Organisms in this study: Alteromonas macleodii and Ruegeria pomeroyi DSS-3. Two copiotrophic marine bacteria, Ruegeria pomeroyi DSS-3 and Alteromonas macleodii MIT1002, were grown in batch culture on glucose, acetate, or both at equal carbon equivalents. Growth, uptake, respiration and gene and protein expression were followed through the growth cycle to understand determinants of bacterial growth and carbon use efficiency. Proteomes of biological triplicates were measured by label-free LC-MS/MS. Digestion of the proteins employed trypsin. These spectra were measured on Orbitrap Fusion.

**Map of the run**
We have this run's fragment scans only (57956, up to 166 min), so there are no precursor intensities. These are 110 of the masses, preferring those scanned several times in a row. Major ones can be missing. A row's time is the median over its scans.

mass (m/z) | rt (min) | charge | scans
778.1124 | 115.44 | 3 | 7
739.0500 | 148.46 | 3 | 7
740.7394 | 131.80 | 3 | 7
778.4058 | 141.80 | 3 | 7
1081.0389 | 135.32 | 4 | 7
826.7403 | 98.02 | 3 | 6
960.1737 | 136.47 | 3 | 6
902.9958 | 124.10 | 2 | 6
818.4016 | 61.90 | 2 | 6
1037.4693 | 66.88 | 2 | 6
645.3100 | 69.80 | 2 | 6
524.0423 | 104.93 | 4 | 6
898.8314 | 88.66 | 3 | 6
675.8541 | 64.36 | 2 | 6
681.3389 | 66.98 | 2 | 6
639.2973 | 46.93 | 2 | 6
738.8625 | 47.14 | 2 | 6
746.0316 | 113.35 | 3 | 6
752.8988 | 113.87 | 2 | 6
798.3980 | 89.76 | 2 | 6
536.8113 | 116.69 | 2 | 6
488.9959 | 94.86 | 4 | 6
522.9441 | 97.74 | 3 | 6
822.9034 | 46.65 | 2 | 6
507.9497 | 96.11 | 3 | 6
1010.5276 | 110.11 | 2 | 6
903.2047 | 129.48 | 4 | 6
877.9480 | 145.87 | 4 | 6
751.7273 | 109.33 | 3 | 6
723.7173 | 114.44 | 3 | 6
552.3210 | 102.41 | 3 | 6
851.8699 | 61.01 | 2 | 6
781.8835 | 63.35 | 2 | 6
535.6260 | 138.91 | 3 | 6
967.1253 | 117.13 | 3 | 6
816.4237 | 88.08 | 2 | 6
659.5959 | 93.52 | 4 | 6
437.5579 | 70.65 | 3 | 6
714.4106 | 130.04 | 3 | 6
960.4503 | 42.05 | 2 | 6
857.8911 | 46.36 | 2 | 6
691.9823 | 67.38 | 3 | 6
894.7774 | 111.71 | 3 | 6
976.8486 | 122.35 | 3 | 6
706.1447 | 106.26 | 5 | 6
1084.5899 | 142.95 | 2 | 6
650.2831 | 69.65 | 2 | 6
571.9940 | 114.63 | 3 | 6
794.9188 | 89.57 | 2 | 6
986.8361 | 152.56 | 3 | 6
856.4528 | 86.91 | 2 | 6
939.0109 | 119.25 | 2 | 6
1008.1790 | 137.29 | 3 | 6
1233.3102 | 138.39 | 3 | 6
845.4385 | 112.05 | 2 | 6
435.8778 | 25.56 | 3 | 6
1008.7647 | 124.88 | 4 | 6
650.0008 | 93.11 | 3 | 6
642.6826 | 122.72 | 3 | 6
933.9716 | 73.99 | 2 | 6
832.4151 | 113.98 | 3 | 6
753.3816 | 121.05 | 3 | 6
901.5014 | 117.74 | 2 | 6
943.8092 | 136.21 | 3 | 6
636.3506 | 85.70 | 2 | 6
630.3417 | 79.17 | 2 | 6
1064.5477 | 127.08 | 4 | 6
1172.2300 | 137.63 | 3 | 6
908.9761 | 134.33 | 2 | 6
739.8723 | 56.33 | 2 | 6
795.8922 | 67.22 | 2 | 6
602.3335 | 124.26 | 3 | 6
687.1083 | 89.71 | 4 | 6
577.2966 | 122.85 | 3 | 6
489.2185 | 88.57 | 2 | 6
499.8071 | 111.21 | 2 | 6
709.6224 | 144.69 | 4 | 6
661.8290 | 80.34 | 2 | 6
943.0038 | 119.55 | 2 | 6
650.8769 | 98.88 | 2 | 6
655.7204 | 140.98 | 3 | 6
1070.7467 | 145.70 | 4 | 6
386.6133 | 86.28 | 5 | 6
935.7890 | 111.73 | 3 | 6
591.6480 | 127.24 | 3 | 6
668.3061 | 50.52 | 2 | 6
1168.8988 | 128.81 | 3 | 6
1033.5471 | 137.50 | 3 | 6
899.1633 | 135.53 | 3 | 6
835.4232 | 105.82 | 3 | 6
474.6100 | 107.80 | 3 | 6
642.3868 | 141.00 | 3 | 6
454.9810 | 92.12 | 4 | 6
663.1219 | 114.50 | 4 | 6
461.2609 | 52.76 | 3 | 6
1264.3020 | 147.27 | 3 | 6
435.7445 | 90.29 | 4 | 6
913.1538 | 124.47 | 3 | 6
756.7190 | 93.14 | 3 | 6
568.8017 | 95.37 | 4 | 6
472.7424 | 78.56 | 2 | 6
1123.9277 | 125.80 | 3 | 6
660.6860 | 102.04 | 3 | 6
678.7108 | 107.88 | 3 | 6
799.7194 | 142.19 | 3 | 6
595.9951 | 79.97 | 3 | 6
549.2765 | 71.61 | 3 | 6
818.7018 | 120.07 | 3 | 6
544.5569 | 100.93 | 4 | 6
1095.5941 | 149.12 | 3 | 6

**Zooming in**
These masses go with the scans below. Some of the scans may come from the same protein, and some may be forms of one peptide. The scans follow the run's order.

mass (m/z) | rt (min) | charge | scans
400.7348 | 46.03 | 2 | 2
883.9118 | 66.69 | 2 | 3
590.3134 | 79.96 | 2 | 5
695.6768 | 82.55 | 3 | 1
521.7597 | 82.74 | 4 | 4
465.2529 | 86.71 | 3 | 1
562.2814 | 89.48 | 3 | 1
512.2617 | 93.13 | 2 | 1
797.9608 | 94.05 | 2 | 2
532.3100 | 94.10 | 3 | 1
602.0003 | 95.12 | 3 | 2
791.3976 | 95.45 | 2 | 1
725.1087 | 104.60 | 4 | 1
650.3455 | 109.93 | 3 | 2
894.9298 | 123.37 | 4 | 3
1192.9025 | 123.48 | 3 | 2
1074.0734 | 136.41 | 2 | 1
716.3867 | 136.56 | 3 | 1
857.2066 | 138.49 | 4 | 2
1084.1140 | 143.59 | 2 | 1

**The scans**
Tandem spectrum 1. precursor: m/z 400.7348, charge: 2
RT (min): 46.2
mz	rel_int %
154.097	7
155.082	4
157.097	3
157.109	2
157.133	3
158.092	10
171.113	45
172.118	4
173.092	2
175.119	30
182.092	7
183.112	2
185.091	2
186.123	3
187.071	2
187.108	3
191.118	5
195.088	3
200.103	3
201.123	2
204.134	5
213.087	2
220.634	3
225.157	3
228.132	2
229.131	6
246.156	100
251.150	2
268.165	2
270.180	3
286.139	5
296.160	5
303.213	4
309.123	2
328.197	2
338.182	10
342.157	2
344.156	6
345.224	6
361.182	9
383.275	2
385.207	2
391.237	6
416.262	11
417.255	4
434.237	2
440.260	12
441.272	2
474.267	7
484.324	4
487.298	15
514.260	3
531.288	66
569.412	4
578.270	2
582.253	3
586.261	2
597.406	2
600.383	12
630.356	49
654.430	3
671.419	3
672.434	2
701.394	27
Candidate peptides:
1. VAVGIDAR (0.99)
Ion assignments: 157.097: internal VG | 157.109: y1-H2O | 158.092: y1-NH3 | 171.113: b2 | 172.118: b2 isotope | 175.119: y1 | 187.071: internal DA | 228.132: internal AVG | 229.131: y2-NH3 | 246.156: y2 | 270.180: b3 | 286.139: internal GID | 344.156: y3-NH3 | 361.182: y3 | 385.207: internal VGID | 474.267: y4 | 514.260: y5-NH3 | 531.288: y5 | 630.356: y6 | 701.394: y7

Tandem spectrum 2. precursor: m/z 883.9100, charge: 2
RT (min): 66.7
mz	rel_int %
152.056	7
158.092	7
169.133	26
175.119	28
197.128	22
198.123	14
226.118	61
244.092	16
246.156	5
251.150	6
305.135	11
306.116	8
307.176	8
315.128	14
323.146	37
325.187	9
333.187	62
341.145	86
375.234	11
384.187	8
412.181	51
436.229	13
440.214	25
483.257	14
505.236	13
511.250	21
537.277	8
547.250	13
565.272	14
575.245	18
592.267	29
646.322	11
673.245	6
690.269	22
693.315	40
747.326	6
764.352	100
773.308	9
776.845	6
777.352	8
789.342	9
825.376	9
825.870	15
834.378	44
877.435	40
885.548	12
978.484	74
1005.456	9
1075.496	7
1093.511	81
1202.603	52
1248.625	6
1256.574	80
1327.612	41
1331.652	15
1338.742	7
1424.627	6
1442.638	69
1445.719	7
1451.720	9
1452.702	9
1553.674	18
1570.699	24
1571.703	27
Candidate peptides:
1. VPQDAYDTIATSGDSAR (0.99)
Ion assignments: 158.092: y1-NH3 | 169.133: a2 | 175.119: y1 | 197.128: b2 | 198.123: internal PQ-CO | 226.118: internal PQ | 244.092: internal QD | 246.156: y2 | 307.176: b3-H2O | 315.128: internal QDA | 325.187: b3 | 333.187: y3 | 341.145: internal PQD | 412.181: internal PQDA | 440.214: b4 | 483.257: a5 | 505.236: y5 | 511.250: b5 | 575.245: y6-NH3 | 592.267: y6 | 690.269: internal PQDAYD | 693.315: y7 | 747.326: y8-NH3 | 764.352: y8 | 776.845: y15-H2O²⁺ | 777.352: y15-H2O²⁺ isotope | 789.342: b7 | 825.376: y16-H2O²⁺ | 825.870: y16-NH3²⁺ | 834.378: y16²⁺ | 877.435: y9 | 978.484: y10 | 1075.496: y11-H2O | 1093.511: y11 | 1256.574: y12 | 1327.612: y13 | 1424.627: y14-H2O | 1442.638: y14 | 1553.674: y15-NH3 | 1570.699: y15 | 1571.703: y15 isotope

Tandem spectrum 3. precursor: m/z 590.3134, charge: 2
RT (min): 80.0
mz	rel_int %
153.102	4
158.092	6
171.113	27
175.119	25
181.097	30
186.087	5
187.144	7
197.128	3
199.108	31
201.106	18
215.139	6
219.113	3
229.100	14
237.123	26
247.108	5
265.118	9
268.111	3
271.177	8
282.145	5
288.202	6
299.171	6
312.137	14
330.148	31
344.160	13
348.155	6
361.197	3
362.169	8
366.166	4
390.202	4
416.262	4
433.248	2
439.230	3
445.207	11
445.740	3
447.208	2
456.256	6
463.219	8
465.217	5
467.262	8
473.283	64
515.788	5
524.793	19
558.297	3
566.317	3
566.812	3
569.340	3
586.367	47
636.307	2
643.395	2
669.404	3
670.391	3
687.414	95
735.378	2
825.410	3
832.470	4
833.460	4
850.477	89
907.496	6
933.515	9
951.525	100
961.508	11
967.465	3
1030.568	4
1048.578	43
Candidate peptides:
1. MPTYTIGQLR (0.99)
Ion assignments: 158.092: y1-NH3 | 171.113: internal IG | 175.119: y1 | 181.097: internal PT-H2O | 186.087: internal GQ | 187.144: internal TI-CO | 197.128: internal TI-H2O | 199.108: internal PT | 201.106: a2 | 215.139: internal TI | 229.100: b2 | 237.123: internal TY-CO | 247.108: internal TY-H2O | 265.118: internal TY | 271.177: y2-NH3 | 288.202: y2 | 299.171: internal IGQ | 312.137: b3-H2O | 330.148: b3 | 344.160: internal PTY-H2O | 348.155: internal TYT-H2O | 362.169: internal PTY | 366.166: internal TYT | 416.262: y3 | 456.256: y4-NH3 | 463.219: internal PTYT | 467.262: y8-H2O²⁺ | 473.283: y4 | 515.788: y9-H2O²⁺ | 524.793: y9²⁺ | 569.340: y5-NH3 | 586.367: y5 | 669.404: y6-H2O | 670.391: y6-NH3 | 687.414: y6 | 832.470: y7-H2O | 850.477: y7 | 933.515: y8-H2O | 951.525: y8 | 1030.568: y9-H2O | 1048.578: y9

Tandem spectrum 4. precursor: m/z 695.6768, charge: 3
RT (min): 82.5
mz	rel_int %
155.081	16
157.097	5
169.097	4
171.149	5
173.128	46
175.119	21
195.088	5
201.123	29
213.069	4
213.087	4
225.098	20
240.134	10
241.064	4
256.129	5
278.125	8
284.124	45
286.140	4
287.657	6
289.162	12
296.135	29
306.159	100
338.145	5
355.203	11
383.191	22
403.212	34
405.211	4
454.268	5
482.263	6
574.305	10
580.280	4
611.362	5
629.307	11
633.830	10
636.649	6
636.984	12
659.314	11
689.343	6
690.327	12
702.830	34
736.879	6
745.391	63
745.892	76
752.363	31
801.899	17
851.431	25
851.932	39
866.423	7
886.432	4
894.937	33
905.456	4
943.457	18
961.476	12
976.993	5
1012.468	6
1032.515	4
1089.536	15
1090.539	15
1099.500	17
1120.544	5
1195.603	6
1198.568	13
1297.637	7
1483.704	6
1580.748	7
Candidate peptides:
1. TGHSPDPAALTAYLDRENR via the M+1 peak (0.90)
Ion assignments: 175.119: y1 | 240.134: internal PAA | 278.125: b3-H2O | 284.124: internal DPA | 287.657: y4²⁺ | 289.162: y2 | 296.135: b3 | 454.268: internal PAALT | 574.305: y4 | 736.879: y13-NH3²⁺ | 745.391: y13²⁺ | 745.892: y13²⁺ isotope | 851.431: y15²⁺ | 851.932: y15²⁺ isotope | 886.432: y16-NH3²⁺ | 1120.544: y9-NH3

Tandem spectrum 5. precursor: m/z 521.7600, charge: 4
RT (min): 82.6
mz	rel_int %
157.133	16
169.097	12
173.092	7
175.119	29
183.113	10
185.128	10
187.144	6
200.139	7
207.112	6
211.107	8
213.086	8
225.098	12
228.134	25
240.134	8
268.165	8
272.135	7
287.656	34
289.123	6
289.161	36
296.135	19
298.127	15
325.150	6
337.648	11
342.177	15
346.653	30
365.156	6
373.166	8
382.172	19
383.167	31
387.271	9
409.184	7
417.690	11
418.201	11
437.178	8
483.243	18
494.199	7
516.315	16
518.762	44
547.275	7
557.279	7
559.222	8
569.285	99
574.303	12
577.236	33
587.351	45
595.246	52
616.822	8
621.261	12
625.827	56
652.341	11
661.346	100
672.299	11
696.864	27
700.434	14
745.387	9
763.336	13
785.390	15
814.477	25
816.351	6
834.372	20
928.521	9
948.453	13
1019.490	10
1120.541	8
Candidate peptides:
1. TGHSPDPAALTAYLDRENR (0.99)
Ion assignments: 157.133: internal AL-CO | 169.097: internal PA | 173.092: internal TA | 175.119: y1 | 185.128: internal AL | 213.086: internal PD | 225.098: internal HS | 240.134: internal PAA | 272.135: y2-NH3 | 287.656: y4²⁺ | 289.123: b6-H2O²⁺ | 289.161: y2 | 296.135: b3 | 298.127: b6²⁺ | 337.648: b7-H2O²⁺ | 346.653: b7²⁺ | 365.156: b4-H2O | 373.166: b8-H2O²⁺ | 382.172: b8²⁺ | 383.167: b4 | 417.690: b9²⁺ | 418.201: y3 | 437.178: internal HSPD | 483.243: y7²⁺ | 518.762: y8²⁺ | 557.279: y4-NH3 | 569.285: y9²⁺ | 574.303: y4 | 577.236: b6-H2O | 595.246: b6 | 616.822: y10-H2O²⁺ | 625.827: y10²⁺ | 652.341: y11-H2O²⁺ | 661.346: y11²⁺ | 672.299: y5-NH3 | 696.864: y12²⁺ | 745.387: y13²⁺ | 763.336: b8 | 785.390: y6-NH3 | 834.372: b9 | 948.453: y7-NH3 | 1019.490: y8-NH3 | 1120.541: y9-NH3

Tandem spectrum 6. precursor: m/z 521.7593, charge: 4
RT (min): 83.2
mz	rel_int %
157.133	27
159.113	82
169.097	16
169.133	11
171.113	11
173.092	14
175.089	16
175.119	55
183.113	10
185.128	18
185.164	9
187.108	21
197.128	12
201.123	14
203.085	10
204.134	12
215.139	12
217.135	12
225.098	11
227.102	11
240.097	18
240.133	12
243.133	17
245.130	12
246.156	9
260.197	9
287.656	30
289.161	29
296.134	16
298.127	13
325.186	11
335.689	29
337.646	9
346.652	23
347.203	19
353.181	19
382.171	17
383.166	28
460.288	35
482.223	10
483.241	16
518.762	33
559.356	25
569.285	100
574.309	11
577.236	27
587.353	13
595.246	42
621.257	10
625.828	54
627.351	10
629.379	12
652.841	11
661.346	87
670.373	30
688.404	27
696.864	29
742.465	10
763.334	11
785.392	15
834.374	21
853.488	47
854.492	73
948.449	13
The same precursor as scan 5. Recurring here: scan 5's y4, y4²⁺, y7²⁺, y8²⁺, y9²⁺, y10²⁺, y11²⁺ and y12²⁺.
Candidate peptides:
1. TGHSPDPAALTAYLDRENR (0.99)
Ion assignments: 157.133: internal AL-CO | 169.097: internal PA | 173.092: internal TA | 175.119: y1 | 185.128: internal AL | 197.128: internal LT-H2O | 215.139: internal LT | 225.098: internal HS | 240.133: internal PAA | 287.656: y4²⁺ | 289.161: y2 | 296.134: b3 | 298.127: b6²⁺ | 337.646: b7-H2O²⁺ | 346.652: b7²⁺ | 382.171: b8²⁺ | 383.166: b4 | 483.241: y7²⁺ | 518.762: y8²⁺ | 569.285: y9²⁺ | 574.309: y4 | 577.236: b6-H2O | 595.246: b6 | 625.828: y10²⁺ | 661.346: y11²⁺ | 696.864: y12²⁺ | 763.334: b8 | 785.392: y6-NH3 | 834.374: b9 | 948.449: y7-NH3

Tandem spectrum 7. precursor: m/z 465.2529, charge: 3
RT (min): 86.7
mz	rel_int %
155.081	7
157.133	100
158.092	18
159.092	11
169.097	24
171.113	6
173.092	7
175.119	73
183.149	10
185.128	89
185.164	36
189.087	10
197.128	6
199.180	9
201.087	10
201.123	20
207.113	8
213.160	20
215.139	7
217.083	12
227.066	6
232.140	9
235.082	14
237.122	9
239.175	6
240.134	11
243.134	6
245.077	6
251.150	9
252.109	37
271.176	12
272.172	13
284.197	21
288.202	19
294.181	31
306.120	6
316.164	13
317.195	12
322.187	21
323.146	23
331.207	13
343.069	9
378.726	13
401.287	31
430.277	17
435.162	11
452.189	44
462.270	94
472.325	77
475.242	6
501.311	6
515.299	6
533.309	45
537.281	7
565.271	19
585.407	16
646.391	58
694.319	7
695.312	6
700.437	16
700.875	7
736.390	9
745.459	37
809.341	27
Candidate peptides:
1. NHAEIEDIALLR (0.99)
Ion assignments: 158.092: y1-NH3 | 175.119: y1 | 235.082: b2-NH3 | 252.109: b2 | 271.176: y2-NH3 | 288.202: y2 | 306.120: b3-NH3 | 323.146: b3 | 401.287: y3 | 435.162: b4-NH3 | 452.189: b4 | 472.325: y4 | 537.281: a5 | 565.271: b5 | 585.407: y5 | 694.319: b6 | 700.437: y6 | 809.341: b7

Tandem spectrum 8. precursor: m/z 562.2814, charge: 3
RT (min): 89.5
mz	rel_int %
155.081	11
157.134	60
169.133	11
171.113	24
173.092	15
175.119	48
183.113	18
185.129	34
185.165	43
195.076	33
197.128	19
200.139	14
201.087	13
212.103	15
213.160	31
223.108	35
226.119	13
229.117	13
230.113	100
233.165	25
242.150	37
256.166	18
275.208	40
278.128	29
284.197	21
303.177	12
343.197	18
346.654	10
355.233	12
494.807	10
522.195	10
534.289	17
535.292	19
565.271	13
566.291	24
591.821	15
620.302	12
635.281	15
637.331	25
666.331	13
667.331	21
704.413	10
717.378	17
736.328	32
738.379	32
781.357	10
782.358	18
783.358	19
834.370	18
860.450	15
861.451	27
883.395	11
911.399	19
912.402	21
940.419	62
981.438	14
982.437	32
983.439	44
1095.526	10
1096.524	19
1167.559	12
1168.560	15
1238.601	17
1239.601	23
Compared with scan 6, this peptide measures about 399.19 Da lighter. Shared peaks include scan 6's b7²⁺, b9 and y1.
Candidate peptides:
1. TGHSPDPAALTAYLDR (0.90)
Ion assignments: 175.119: y1 | 278.128: b3-H2O | 346.654: b7²⁺ | 566.291: y4 | 620.302: y5-NH3 | 637.331: y5 | 738.379: y6 | 834.370: b9

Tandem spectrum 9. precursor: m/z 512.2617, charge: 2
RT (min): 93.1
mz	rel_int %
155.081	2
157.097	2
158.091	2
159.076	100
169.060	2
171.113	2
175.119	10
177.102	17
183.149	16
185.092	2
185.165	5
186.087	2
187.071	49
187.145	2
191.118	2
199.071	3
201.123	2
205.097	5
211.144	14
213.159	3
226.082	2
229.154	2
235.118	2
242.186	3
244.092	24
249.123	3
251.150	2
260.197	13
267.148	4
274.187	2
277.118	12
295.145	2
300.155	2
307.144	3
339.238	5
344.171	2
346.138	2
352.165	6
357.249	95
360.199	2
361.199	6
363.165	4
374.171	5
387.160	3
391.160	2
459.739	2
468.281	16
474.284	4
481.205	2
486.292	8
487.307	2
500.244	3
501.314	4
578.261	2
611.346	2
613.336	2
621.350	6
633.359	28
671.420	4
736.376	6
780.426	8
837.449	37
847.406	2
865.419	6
Candidate peptides:
1. DAGFFEPLK (0.99)
Ion assignments: 159.076: a2 | 169.060: b2-H2O | 177.102: internal GF-CO | 183.149: internal PL-CO | 187.071: b2 | 205.097: internal GF | 211.144: internal PL | 226.082: b3-H2O | 242.186: y2-H2O | 244.092: b3 | 249.123: internal FE-CO | 260.197: y2 | 267.148: internal FF-CO | 277.118: internal FE | 295.145: internal FF | 339.238: y3-H2O | 352.165: internal GFF | 357.249: y3 | 363.165: a4 | 374.171: internal FEP | 391.160: b4 | 468.281: y4-H2O | 481.205: internal GFFE | 486.292: y4 | 633.359: y5 | 780.426: y6 | 837.449: y7

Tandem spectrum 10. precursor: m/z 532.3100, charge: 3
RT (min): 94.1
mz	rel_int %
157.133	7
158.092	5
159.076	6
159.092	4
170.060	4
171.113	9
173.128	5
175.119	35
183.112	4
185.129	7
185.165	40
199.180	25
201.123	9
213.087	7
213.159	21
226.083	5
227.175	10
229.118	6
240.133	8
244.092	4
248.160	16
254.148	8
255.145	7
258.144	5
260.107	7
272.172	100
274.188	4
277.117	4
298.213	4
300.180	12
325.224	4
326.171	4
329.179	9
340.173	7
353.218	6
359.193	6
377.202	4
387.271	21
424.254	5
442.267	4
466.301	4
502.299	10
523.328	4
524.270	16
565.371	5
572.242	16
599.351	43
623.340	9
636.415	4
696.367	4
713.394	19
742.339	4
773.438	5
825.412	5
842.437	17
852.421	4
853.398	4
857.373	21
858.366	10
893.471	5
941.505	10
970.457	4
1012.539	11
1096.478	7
Candidate peptides:
1. VILGTVAVENPDLVR (0.99)
Ion assignments: 158.092: y1-NH3 | 175.119: y1 | 185.165: a2 | 213.159: b2 | 240.133: internal GTV-H2O | 258.144: internal GTV | 274.188: y2 | 300.180: y5²⁺ | 326.171: internal PDL | 387.271: y3 | 466.301: b5-H2O | 502.299: y4 | 565.371: b6-H2O | 599.351: y5 | 696.367: y6-NH3 | 713.394: y6 | 825.412: y7-NH3 | 842.437: y7 | 941.505: y8 | 1012.539: y9

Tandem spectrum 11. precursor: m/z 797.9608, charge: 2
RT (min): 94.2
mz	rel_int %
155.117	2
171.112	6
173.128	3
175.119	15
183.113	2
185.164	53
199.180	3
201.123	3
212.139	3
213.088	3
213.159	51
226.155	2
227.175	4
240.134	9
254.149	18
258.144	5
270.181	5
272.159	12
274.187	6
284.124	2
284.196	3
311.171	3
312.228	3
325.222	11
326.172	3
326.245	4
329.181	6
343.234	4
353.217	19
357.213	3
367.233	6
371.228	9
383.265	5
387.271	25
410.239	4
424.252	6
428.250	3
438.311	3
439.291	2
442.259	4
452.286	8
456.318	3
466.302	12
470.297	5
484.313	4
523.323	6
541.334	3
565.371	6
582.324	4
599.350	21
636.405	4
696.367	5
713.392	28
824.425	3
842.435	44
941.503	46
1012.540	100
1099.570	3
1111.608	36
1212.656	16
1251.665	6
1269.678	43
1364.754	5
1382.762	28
Same neutral mass as scan 10, at another charge and at about the same time. Recurring here: scan 10's y1, y2, y3, y5, y6, y7, y8 and y9.
Candidate peptides:
1. VILGTVAVENPDLVR (0.99)
Ion assignments: 171.112: internal LG | 173.128: internal TV-CO | 175.119: y1 | 183.113: internal TV-H2O | 185.164: a2 | 199.180: internal IL-CO | 201.123: internal TV | 213.088: internal PD | 213.159: b2 | 227.175: internal IL | 240.134: internal GTV-H2O | 254.149: internal LGT-H2O | 258.144: internal GTV | 270.181: internal VAV | 272.159: internal LGT | 274.187: y2 | 284.196: internal ILG | 326.172: internal PDL | 326.245: b3 | 329.181: internal GTVA | 371.228: internal LGTV | 383.265: b4 | 387.271: y3 | 456.318: a5 | 466.302: b5-H2O | 484.313: b5 | 565.371: b6-H2O | 582.324: y5-NH3 | 599.350: y5 | 636.405: b7-H2O | 696.367: y6-NH3 | 713.392: y6 | 824.425: y7-H2O | 842.435: y7 | 941.503: y8 | 1012.540: y9 | 1111.608: y10 | 1212.656: y11 | 1251.665: y12-H2O | 1269.678: y12 | 1364.754: y13-H2O | 1382.762: y13

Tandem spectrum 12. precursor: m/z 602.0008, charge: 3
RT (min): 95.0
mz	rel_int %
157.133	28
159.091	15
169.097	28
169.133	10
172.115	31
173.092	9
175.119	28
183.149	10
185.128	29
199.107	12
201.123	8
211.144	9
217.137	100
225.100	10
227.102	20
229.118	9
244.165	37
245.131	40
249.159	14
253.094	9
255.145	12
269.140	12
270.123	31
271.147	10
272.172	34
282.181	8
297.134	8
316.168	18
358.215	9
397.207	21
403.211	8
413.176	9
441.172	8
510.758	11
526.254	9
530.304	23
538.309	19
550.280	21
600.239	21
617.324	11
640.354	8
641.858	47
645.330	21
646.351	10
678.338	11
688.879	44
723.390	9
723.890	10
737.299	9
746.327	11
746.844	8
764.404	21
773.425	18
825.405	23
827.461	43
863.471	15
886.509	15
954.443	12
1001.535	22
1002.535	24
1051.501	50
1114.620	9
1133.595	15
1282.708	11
Candidate peptides:
1. MILYPAIDLKDGQAVR via the M+1 peak (0.99)
Ion assignments: 175.119: y1 | 217.137: a2 | 245.131: b2 | 282.181: internal PAI | 358.215: b3 | 397.207: internal PAID | 530.304: y5 | 641.858: y12²⁺ | 645.330: y6 | 723.390: y13²⁺ | 723.890: y13²⁺ isotope | 773.425: y7 | 827.461: y15-H2O²⁺ | 886.509: y8 | 1001.535: y9 | 1002.535: y9 isotope | 1114.620: y10 | 1282.708: y12

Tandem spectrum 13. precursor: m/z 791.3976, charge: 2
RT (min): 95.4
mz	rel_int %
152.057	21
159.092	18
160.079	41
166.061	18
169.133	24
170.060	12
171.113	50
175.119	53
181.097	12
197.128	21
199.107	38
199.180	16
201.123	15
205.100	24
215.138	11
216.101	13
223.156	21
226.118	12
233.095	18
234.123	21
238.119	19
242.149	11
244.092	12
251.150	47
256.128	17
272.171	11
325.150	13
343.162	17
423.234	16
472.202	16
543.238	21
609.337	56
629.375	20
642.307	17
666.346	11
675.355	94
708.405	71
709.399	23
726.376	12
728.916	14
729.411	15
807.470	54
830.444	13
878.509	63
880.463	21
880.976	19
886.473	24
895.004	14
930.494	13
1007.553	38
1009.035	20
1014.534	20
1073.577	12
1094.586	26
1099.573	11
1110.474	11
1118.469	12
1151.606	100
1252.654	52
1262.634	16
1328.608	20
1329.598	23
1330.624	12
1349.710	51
Candidate peptides:
1. MTPTGSEAVVSVFTR (0.99)
Ion assignments: 171.113: internal AV | 175.119: y1 | 181.097: internal TP-H2O | 199.107: internal TP | 205.100: a2 | 233.095: b2 | 238.119: internal PTG-H2O | 256.128: internal PTG | 343.162: internal PTGS | 423.234: y3 | 472.202: internal PTGSE | 543.238: internal PTGSEA | 609.337: y5 | 666.346: y13-H2O²⁺ | 675.355: y13²⁺ | 708.405: y6 | 807.470: y7 | 878.509: y8 | 1007.553: y9 | 1094.586: y10 | 1151.606: y11 | 1252.654: y12 | 1349.710: y13
Probable co-eluting peptide: GAPAGFEGC[+57.0215]GDVVAAGAGAEGLVGQR (3+, m/z 791.71): 226.118: b3 | 629.375: y6 | 886.473: y9 | 1014.534: y11

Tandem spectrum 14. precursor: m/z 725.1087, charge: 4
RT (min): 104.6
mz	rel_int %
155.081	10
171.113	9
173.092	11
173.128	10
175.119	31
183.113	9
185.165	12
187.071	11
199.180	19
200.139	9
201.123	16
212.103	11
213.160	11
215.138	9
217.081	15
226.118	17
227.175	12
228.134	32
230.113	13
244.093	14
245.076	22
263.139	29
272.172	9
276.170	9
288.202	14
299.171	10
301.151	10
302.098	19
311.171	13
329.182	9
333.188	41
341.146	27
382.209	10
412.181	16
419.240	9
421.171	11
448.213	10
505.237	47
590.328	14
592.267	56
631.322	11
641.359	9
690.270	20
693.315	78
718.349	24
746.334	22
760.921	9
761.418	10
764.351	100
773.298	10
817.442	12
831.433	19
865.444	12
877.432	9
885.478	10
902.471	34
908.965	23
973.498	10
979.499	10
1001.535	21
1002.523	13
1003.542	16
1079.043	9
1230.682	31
Compared with scan 2, this peptide measures about 1130.60 Da heavier. The peaks in common include that scan's y1, y3, y5, y6, y7, y8 and y9.
Candidate peptides:
1. AGVATQLSQFKVPQDAYDTIATSGDSAR (0.90)
Ion assignments: 155.081: internal AT-H2O | 171.113: internal VA | 173.092: internal AT | 173.128: internal LS-CO | 175.119: y1 | 183.113: internal LS-H2O | 187.071: internal DA | 200.139: a3 | 201.123: internal LS | 212.103: internal TQ-H2O | 215.138: internal TI | 217.081: internal DT | 226.118: internal PQ | 228.134: b3 | 230.113: internal TQ | 244.093: internal QD | 276.170: internal FK | 299.171: b4 | 301.151: internal ATQ | 311.171: internal QLS-H2O | 329.182: internal QLS | 333.188: y3 | 341.146: internal PQD | 382.209: b5-H2O | 412.181: internal PQDA | 448.213: y4 | 505.237: y5 | 592.267: y6 | 641.359: b7 | 690.270: internal PQDAYD | 693.315: y7 | 746.334: y8-H2O | 764.351: y8 | 877.432: y9 | 1230.682: b12

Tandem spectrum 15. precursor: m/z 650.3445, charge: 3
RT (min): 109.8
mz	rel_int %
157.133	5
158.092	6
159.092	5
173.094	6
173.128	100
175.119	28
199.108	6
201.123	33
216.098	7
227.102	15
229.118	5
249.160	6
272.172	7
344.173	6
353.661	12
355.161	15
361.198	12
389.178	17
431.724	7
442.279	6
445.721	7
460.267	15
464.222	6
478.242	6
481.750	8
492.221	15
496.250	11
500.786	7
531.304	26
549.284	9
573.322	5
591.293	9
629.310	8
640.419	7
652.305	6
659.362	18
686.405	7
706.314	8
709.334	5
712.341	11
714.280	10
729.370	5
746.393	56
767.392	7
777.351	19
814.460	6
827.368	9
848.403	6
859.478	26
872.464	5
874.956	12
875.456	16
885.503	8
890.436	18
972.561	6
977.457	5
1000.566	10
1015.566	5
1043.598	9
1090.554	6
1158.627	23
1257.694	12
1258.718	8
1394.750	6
Candidate peptides:
1. SLPEQHVDALLSQAVWR (0.99)
Ion assignments: 158.092: y1-NH3 | 159.092: Imm-W | 173.128: a2 | 175.119: y1 | 199.108: internal PE-CO | 201.123: b2 | 216.098: internal SQ | 227.102: internal PE | 344.173: y2-NH3 | 355.161: internal PEQ | 361.198: y2 | 460.267: y3 | 492.221: internal PEQH | 531.304: y4 | 659.362: y5 | 706.314: internal PEQHVD | 729.370: y6-NH3 | 746.393: y6 | 859.478: y7 | 874.956: y15²⁺ | 875.456: y15²⁺ isotope | 972.561: y8 | 1043.598: y9 | 1090.554: b10 | 1158.627: y10 | 1257.694: y11 | 1394.750: y12

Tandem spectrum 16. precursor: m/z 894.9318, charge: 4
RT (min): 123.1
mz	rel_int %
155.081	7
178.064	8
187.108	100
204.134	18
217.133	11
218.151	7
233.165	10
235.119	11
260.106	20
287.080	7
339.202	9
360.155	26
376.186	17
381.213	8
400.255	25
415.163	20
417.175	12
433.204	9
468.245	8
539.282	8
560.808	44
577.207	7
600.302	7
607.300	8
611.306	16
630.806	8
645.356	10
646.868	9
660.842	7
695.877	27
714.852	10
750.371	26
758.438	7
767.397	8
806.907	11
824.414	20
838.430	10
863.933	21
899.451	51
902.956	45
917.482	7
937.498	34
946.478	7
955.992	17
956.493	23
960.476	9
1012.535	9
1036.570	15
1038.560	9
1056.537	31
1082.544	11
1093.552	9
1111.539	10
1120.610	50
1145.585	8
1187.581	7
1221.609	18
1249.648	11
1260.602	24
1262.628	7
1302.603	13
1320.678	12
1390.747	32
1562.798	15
Candidate peptides:
1. VPLQEAEGIVC[+57.0215]C[+57.0215]GPFDPMADPAVNRPDFLYAK (0.90)
Ion assignments: 218.151: y2 | 339.202: internal PLQ | 360.155: internal PFD | 376.186: internal DFL | 381.213: y3 | 415.163: internal DPMA | 417.175: internal GPFD | 468.245: internal PLQE | 539.282: internal PLQEA | 695.877: y12²⁺ | 750.371: b7-NH3 | 767.397: b7 | 824.414: b8 | 902.956: y16²⁺ | 937.498: b9 | 960.476: y17²⁺ | 1036.570: b10 | 1390.747: y12
Probable co-eluting peptide: VC[+57.0215]LPHPEIFQVLEPGAHLLVNDGK (3+, m/z 894.81): 204.134: y2 | 260.106: b2 | 433.204: y4 | 607.300: b5 | 645.356: y6 | 758.438: y7 | 946.478: b8 | 1093.552: b9 | 1120.610: y11 | 1221.609: b10 | 1249.648: y12 | 1320.678: b11 | 1562.798: b13

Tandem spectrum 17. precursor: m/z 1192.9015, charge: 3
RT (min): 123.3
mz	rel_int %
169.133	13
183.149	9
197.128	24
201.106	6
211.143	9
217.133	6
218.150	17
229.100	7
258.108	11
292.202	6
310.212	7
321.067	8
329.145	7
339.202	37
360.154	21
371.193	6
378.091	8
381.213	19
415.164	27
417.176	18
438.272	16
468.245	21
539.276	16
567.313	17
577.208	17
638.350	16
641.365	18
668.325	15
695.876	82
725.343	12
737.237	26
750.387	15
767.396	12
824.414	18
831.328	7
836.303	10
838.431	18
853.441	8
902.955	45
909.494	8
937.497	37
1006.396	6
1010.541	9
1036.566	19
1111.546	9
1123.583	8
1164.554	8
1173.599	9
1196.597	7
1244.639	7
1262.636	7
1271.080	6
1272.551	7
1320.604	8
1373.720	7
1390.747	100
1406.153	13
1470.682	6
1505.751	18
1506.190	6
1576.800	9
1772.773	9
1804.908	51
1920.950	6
Same neutral mass as scan 16, in a different charge state and at about the same time. Shared peaks include that scan's b8, b9, b10, y2, y3, y12, y12²⁺ and y16²⁺.
Candidate peptides:
1. VPLQEAEGIVC[+57.0215]C[+57.0215]GPFDPMADPAVNRPDFLYAK (0.98)
Ion assignments: 169.133: a2 | 183.149: internal PL-CO | 197.128: b2 | 201.106: internal PM-CO | 211.143: internal PL | 218.150: y2 | 229.100: internal PM | 258.108: internal QE | 292.202: b3-H2O | 310.212: b3 | 321.067: internal C[+57.0215]C[+57.0215] | 329.145: internal QEA | 339.202: internal PLQ | 360.154: internal PFD | 371.193: internal LQE | 378.091: internal C[+57.0215]C[+57.0215]G | 381.213: y3 | 415.164: internal DPMA | 417.176: internal GPFD | 438.272: b4 | 468.245: internal PLQE | 567.313: b5 | 638.350: b6 | 641.365: y5 | 668.325: internal PLQEAE | 695.876: y12²⁺ | 767.396: b7 | 824.414: b8 | 853.441: y7 | 902.955: y16²⁺ | 937.497: b9 | 1036.566: b10 | 1123.583: y9 | 1196.597: b11 | 1271.080: y22²⁺ | 1320.604: y23²⁺ | 1373.720: y12-NH3 | 1390.747: y12 | 1576.800: y14 | 1804.908: y16

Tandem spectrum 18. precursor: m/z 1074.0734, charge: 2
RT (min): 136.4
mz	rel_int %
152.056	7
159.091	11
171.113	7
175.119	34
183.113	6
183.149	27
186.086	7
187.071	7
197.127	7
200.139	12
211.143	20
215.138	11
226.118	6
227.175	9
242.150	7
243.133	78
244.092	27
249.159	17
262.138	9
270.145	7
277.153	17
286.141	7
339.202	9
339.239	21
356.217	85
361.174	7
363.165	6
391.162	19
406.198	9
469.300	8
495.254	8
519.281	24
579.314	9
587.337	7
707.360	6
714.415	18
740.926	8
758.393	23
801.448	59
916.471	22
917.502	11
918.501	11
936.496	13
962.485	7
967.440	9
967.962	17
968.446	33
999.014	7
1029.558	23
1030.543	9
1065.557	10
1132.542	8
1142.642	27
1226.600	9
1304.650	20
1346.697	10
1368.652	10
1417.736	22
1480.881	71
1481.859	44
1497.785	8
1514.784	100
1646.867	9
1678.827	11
Relative to scan 9, this peptide measures about 1123.62 Da heavier. The peaks in common include that scan's b2, b3 and b4. Shifted by that mass: that scan's y3 to 1480.881 (y13 here).
Candidate peptides:
1. DAGFFEPLKLLDSPVEITR (0.99)
Ion assignments: 175.119: y1 | 187.071: b2 | 244.092: b3 | 339.239: internal PLK | 363.165: a4 | 391.162: b4 | 714.415: y6 | 801.448: y7 | 916.471: y8 | 936.496: b17²⁺ | 1029.558: y9 | 1065.557: precursor-NH3²⁺ | 1142.642: y10 | 1346.697: b12 | 1480.881: y13

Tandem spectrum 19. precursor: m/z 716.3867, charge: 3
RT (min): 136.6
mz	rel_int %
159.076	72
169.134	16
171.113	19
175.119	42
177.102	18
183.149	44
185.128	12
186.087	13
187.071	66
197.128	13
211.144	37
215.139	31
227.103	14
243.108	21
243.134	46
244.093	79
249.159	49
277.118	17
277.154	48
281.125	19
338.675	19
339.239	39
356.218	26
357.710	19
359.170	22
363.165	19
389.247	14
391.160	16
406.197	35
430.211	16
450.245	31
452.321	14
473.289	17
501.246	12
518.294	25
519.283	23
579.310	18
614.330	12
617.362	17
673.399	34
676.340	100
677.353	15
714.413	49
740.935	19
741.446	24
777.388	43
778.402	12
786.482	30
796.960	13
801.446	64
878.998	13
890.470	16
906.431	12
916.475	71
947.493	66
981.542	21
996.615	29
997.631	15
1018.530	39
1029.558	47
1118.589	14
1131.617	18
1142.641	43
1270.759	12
Same neutral mass as scan 18, in a different charge state and at about the same time. Recurring here: that scan's b3, b4, y1, y6, y7, y8, y9 and y10.
Candidate peptides:
1. DAGFFEPLKLLDSPVEITR (0.99)
Ion assignments: 159.076: a2 | 175.119: y1 | 187.071: b2 | 244.093: b3 | 339.239: internal PLK | 357.710: y6²⁺ | 363.165: a4 | 389.247: y3 | 391.160: b4 | 452.321: internal PLKL | 518.294: y4 | 617.362: y5 | 714.413: y6 | 740.935: y13²⁺ | 801.446: y7 | 878.998: y15²⁺ | 916.475: y8 | 1029.558: y9 | 1118.589: b10 | 1142.641: y10
Probable co-eluting peptide: LYELPFNAALAGLTPEGFAR (3+, m/z 717.38): 277.154: b2 | 406.197: b3 | 450.245: y4 | 519.283: b4 | 676.340: y6 | 777.388: y7 | 890.470: y8 | 947.493: y9 | 1018.530: y10 | 1131.617: y11

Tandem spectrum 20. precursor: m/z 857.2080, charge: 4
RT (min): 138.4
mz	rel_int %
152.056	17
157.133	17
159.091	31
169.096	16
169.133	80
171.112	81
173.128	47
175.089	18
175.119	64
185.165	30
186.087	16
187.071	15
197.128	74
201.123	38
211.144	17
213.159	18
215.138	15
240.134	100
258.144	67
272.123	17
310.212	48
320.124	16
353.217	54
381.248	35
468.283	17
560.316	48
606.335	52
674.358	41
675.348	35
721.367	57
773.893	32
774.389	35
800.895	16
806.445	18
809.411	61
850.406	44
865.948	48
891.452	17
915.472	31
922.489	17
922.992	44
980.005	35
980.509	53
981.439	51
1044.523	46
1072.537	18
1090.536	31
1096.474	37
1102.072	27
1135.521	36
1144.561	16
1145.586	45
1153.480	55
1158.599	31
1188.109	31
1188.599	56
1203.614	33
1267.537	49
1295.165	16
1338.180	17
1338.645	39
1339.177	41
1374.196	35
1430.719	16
Candidate peptides:
1. AVSIPVIASGGVSSLEDLIALRDC[+57.0215]GASLNGAISGR (0.90)
Ion assignments: 171.112: b2 | 175.119: y1 | 240.134: b3-H2O | 258.144: b3 | 310.212: internal IPV | 353.217: b4-H2O | 381.248: internal PVIA | 468.283: b5 | 560.316: y6 | 674.358: y7 | 773.893: y15²⁺ | 774.389: y15²⁺ isotope | 800.895: y16-NH3²⁺ | 809.411: y16²⁺ | 865.948: y17²⁺ | 922.489: y18²⁺ | 980.005: y19²⁺ | 980.509: y19²⁺ isotope | 1044.523: y20²⁺ | 1144.561: y12-H2O | 1188.109: y23²⁺ | 1338.180: y27²⁺

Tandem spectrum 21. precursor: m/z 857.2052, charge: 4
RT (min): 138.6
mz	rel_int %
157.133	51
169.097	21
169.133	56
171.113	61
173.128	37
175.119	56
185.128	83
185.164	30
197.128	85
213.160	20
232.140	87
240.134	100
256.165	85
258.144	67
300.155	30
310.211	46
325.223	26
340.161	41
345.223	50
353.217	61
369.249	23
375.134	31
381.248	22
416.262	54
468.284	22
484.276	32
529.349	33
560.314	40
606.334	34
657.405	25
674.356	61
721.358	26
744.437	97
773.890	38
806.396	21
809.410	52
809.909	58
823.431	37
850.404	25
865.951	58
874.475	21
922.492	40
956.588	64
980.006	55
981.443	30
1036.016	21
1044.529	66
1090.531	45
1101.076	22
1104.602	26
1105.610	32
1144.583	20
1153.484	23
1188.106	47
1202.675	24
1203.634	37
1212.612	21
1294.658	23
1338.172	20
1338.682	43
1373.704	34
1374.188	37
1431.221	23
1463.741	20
Same precursor as scan 20 and at about the same time. The peaks in common include scan 20's y15²⁺, y16²⁺, y17²⁺, y18²⁺, y19²⁺, y20²⁺, y23²⁺ and y27²⁺.
Candidate peptides:
1. AVSIPVIASGGVSSLEDLIALRDC[+57.0215]GASLNGAISGR (0.99)
Ion assignments: 169.133: internal PV-CO | 171.113: b2 | 175.119: y1 | 185.164: internal VI-CO | 197.128: internal PV | 213.160: internal VI | 232.140: y2 | 240.134: b3-H2O | 258.144: b3 | 310.211: internal IPV | 353.217: b4-H2O | 381.248: internal PVIA | 468.284: b5 | 560.314: y6 | 674.356: y7 | 773.890: y15²⁺ | 809.410: y16²⁺ | 809.909: y16²⁺ isotope | 865.951: y17²⁺ | 874.475: y9 | 922.492: y18²⁺ | 980.006: y19²⁺ | 1036.016: y20-NH3²⁺ | 1044.529: y20²⁺ | 1101.076: y21²⁺ | 1144.583: y22²⁺ | 1188.106: y23²⁺ | 1203.634: b24-H2O²⁺ | 1294.658: y26²⁺ | 1338.172: y27²⁺ | 1338.682: y27²⁺ isotope
Probable co-eluting peptide: ALAIDPQNPALMENMVLSQLALGR (3+, m/z 855.79): 185.128: b2 | 256.165: b3 | 345.223: y3 | 369.249: b4 | 416.262: y4 | 484.276: b5 | 529.349: y5 | 657.405: y6 | 744.437: y7 | 823.431: b8 | 956.588: y9 | 1104.602: b11

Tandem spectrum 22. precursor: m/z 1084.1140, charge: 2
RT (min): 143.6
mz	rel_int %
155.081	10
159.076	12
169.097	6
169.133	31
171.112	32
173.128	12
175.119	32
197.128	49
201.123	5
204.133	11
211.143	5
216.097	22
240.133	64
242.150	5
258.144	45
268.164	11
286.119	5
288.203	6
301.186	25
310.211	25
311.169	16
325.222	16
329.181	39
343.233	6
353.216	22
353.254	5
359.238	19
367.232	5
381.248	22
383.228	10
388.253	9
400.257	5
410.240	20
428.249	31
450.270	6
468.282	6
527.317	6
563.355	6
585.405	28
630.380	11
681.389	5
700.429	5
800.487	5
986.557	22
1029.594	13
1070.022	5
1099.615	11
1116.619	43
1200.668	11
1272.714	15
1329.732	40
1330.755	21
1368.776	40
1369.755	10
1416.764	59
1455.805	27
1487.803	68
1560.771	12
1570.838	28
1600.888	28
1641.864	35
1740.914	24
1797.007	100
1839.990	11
Against scan 21, the neutral mass is about 1258.58 Da lighter. The peaks in common include scan 21's b2, b3, b5 and y1.
Candidate peptides:
1. AVSIPVIASGGVSSLEDLIALR (0.90)
Ion assignments: 169.133: internal PV-CO | 171.112: b2 | 173.128: internal SI-CO | 175.119: y1 | 197.128: internal PV | 201.123: internal SI | 211.143: internal IP | 240.133: b3-H2O | 258.144: b3 | 288.203: y2 | 310.211: internal IPV | 353.216: b4-H2O | 359.238: y3 | 381.248: internal PVIA | 450.270: b5-H2O | 468.282: b5 | 585.405: y5 | 700.429: y6 | 1029.594: y9 | 1116.619: y10 | 1272.714: y12 | 1329.732: y13 | 1416.764: y14 | 1487.803: y15 | 1600.888: y16 | 1797.007: y18
Probable co-eluting peptide: SAGIVVADSPATLGEAVLEAIGK (2+, m/z 1084.59): 159.076: b2 | 204.133: y2 | 216.097: b3 | 329.181: b4 | 388.253: y4 | 428.249: b5 | 527.317: b6 | 630.380: y6 | 800.487: y8 | 1368.776: y14 | 1455.805: y15 | 1570.838: y16 | 1641.864: y17

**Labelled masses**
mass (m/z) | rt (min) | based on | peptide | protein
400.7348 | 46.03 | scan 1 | VAVGIDAR | hisA1
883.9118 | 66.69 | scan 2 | VPQDAYDTIATSGDSAR | HAD-superfamily subfamily IIA hydrolase, TIGR01459 (Q5LNQ2)
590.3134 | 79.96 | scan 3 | MPTYTIGQLR | HAD-superfamily subfamily IIA hydrolase, TIGR01459 (Q5LNQ2)
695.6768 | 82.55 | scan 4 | TGHSPDPAALTAYLDRENR via the M+1 peak | HAD-superfamily subfamily IIA hydrolase, TIGR01459 (Q5LNQ2)
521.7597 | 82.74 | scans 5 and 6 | TGHSPDPAALTAYLDRENR | HAD-superfamily subfamily IIA hydrolase, TIGR01459 (Q5LNQ2)
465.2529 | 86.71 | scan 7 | NHAEIEDIALLR | Cyclic nucleotide-binding protein (Q5LKQ8)
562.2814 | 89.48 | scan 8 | TGHSPDPAALTAYLDR | HAD-superfamily subfamily IIA hydrolase, TIGR01459 (Q5LNQ2)
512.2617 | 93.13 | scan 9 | DAGFFEPLK | HAD-superfamily subfamily IIA hydrolase, TIGR01459 (Q5LNQ2)
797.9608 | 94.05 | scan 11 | VILGTVAVENPDLVR | hisA1
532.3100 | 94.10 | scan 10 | VILGTVAVENPDLVR | hisA1
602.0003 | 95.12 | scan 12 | MILYPAIDLKDGQAVR via the M+1 peak | hisA1
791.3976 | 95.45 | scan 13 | MTPTGSEAVVSVFTR | Cyclic nucleotide-binding protein (Q5LKQ8)
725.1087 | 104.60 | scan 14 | AGVATQLSQFKVPQDAYDTIATSGDSAR | HAD-superfamily subfamily IIA hydrolase, TIGR01459 (Q5LNQ2)
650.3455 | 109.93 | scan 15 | SLPEQHVDALLSQAVWR | Cyclic nucleotide-binding protein (Q5LKQ8)
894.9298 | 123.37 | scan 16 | VPLQEAEGIVC[+57.0215]C[+57.0215]GPFDPMADPAVNRPDFLYAK | HAD-superfamily subfamily IIA hydrolase, TIGR01459 (Q5LNQ2)
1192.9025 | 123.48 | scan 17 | VPLQEAEGIVC[+57.0215]C[+57.0215]GPFDPMADPAVNRPDFLYAK | HAD-superfamily subfamily IIA hydrolase, TIGR01459 (Q5LNQ2)
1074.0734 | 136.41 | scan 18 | DAGFFEPLKLLDSPVEITR | HAD-superfamily subfamily IIA hydrolase, TIGR01459 (Q5LNQ2)
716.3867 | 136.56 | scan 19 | DAGFFEPLKLLDSPVEITR | HAD-superfamily subfamily IIA hydrolase, TIGR01459 (Q5LNQ2)
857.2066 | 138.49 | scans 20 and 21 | AVSIPVIASGGVSSLEDLIALRDC[+57.0215]GASLNGAISGR | hisA1
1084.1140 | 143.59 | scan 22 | AVSIPVIASGGVSSLEDLIALR | hisA1

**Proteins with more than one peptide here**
- Scans 1, 10, 11, 12, 20, 21 and 22: 5 peptides of 1-(5-phosphoribosyl)-5-[(5-phosphoribosylamino)methylideneamino] imidazole-4-carboxamide isomerase 1 (hisA1, Q5LU97). These scans cover residues 1-16, 100-114, 124-131 and 188-222 of its 240 residues.
- Scans 2, 3, 4, 5, 6, 8, 9, 14, 16, 17, 18 and 19: 8 peptides of HAD-superfamily subfamily IIA hydrolase, TIGR01459 (SPO3151, Q5LNQ2). These scans cover residues 61-88, 109-159 and 263-291 of its 291 residues.
- Scans 7, 13 and 15: 3 peptides of Cyclic nucleotide-binding protein (SPOA0323, Q5LKQ8). These scans cover residues 18-34, 65-79 and 209-220 of its 234 residues.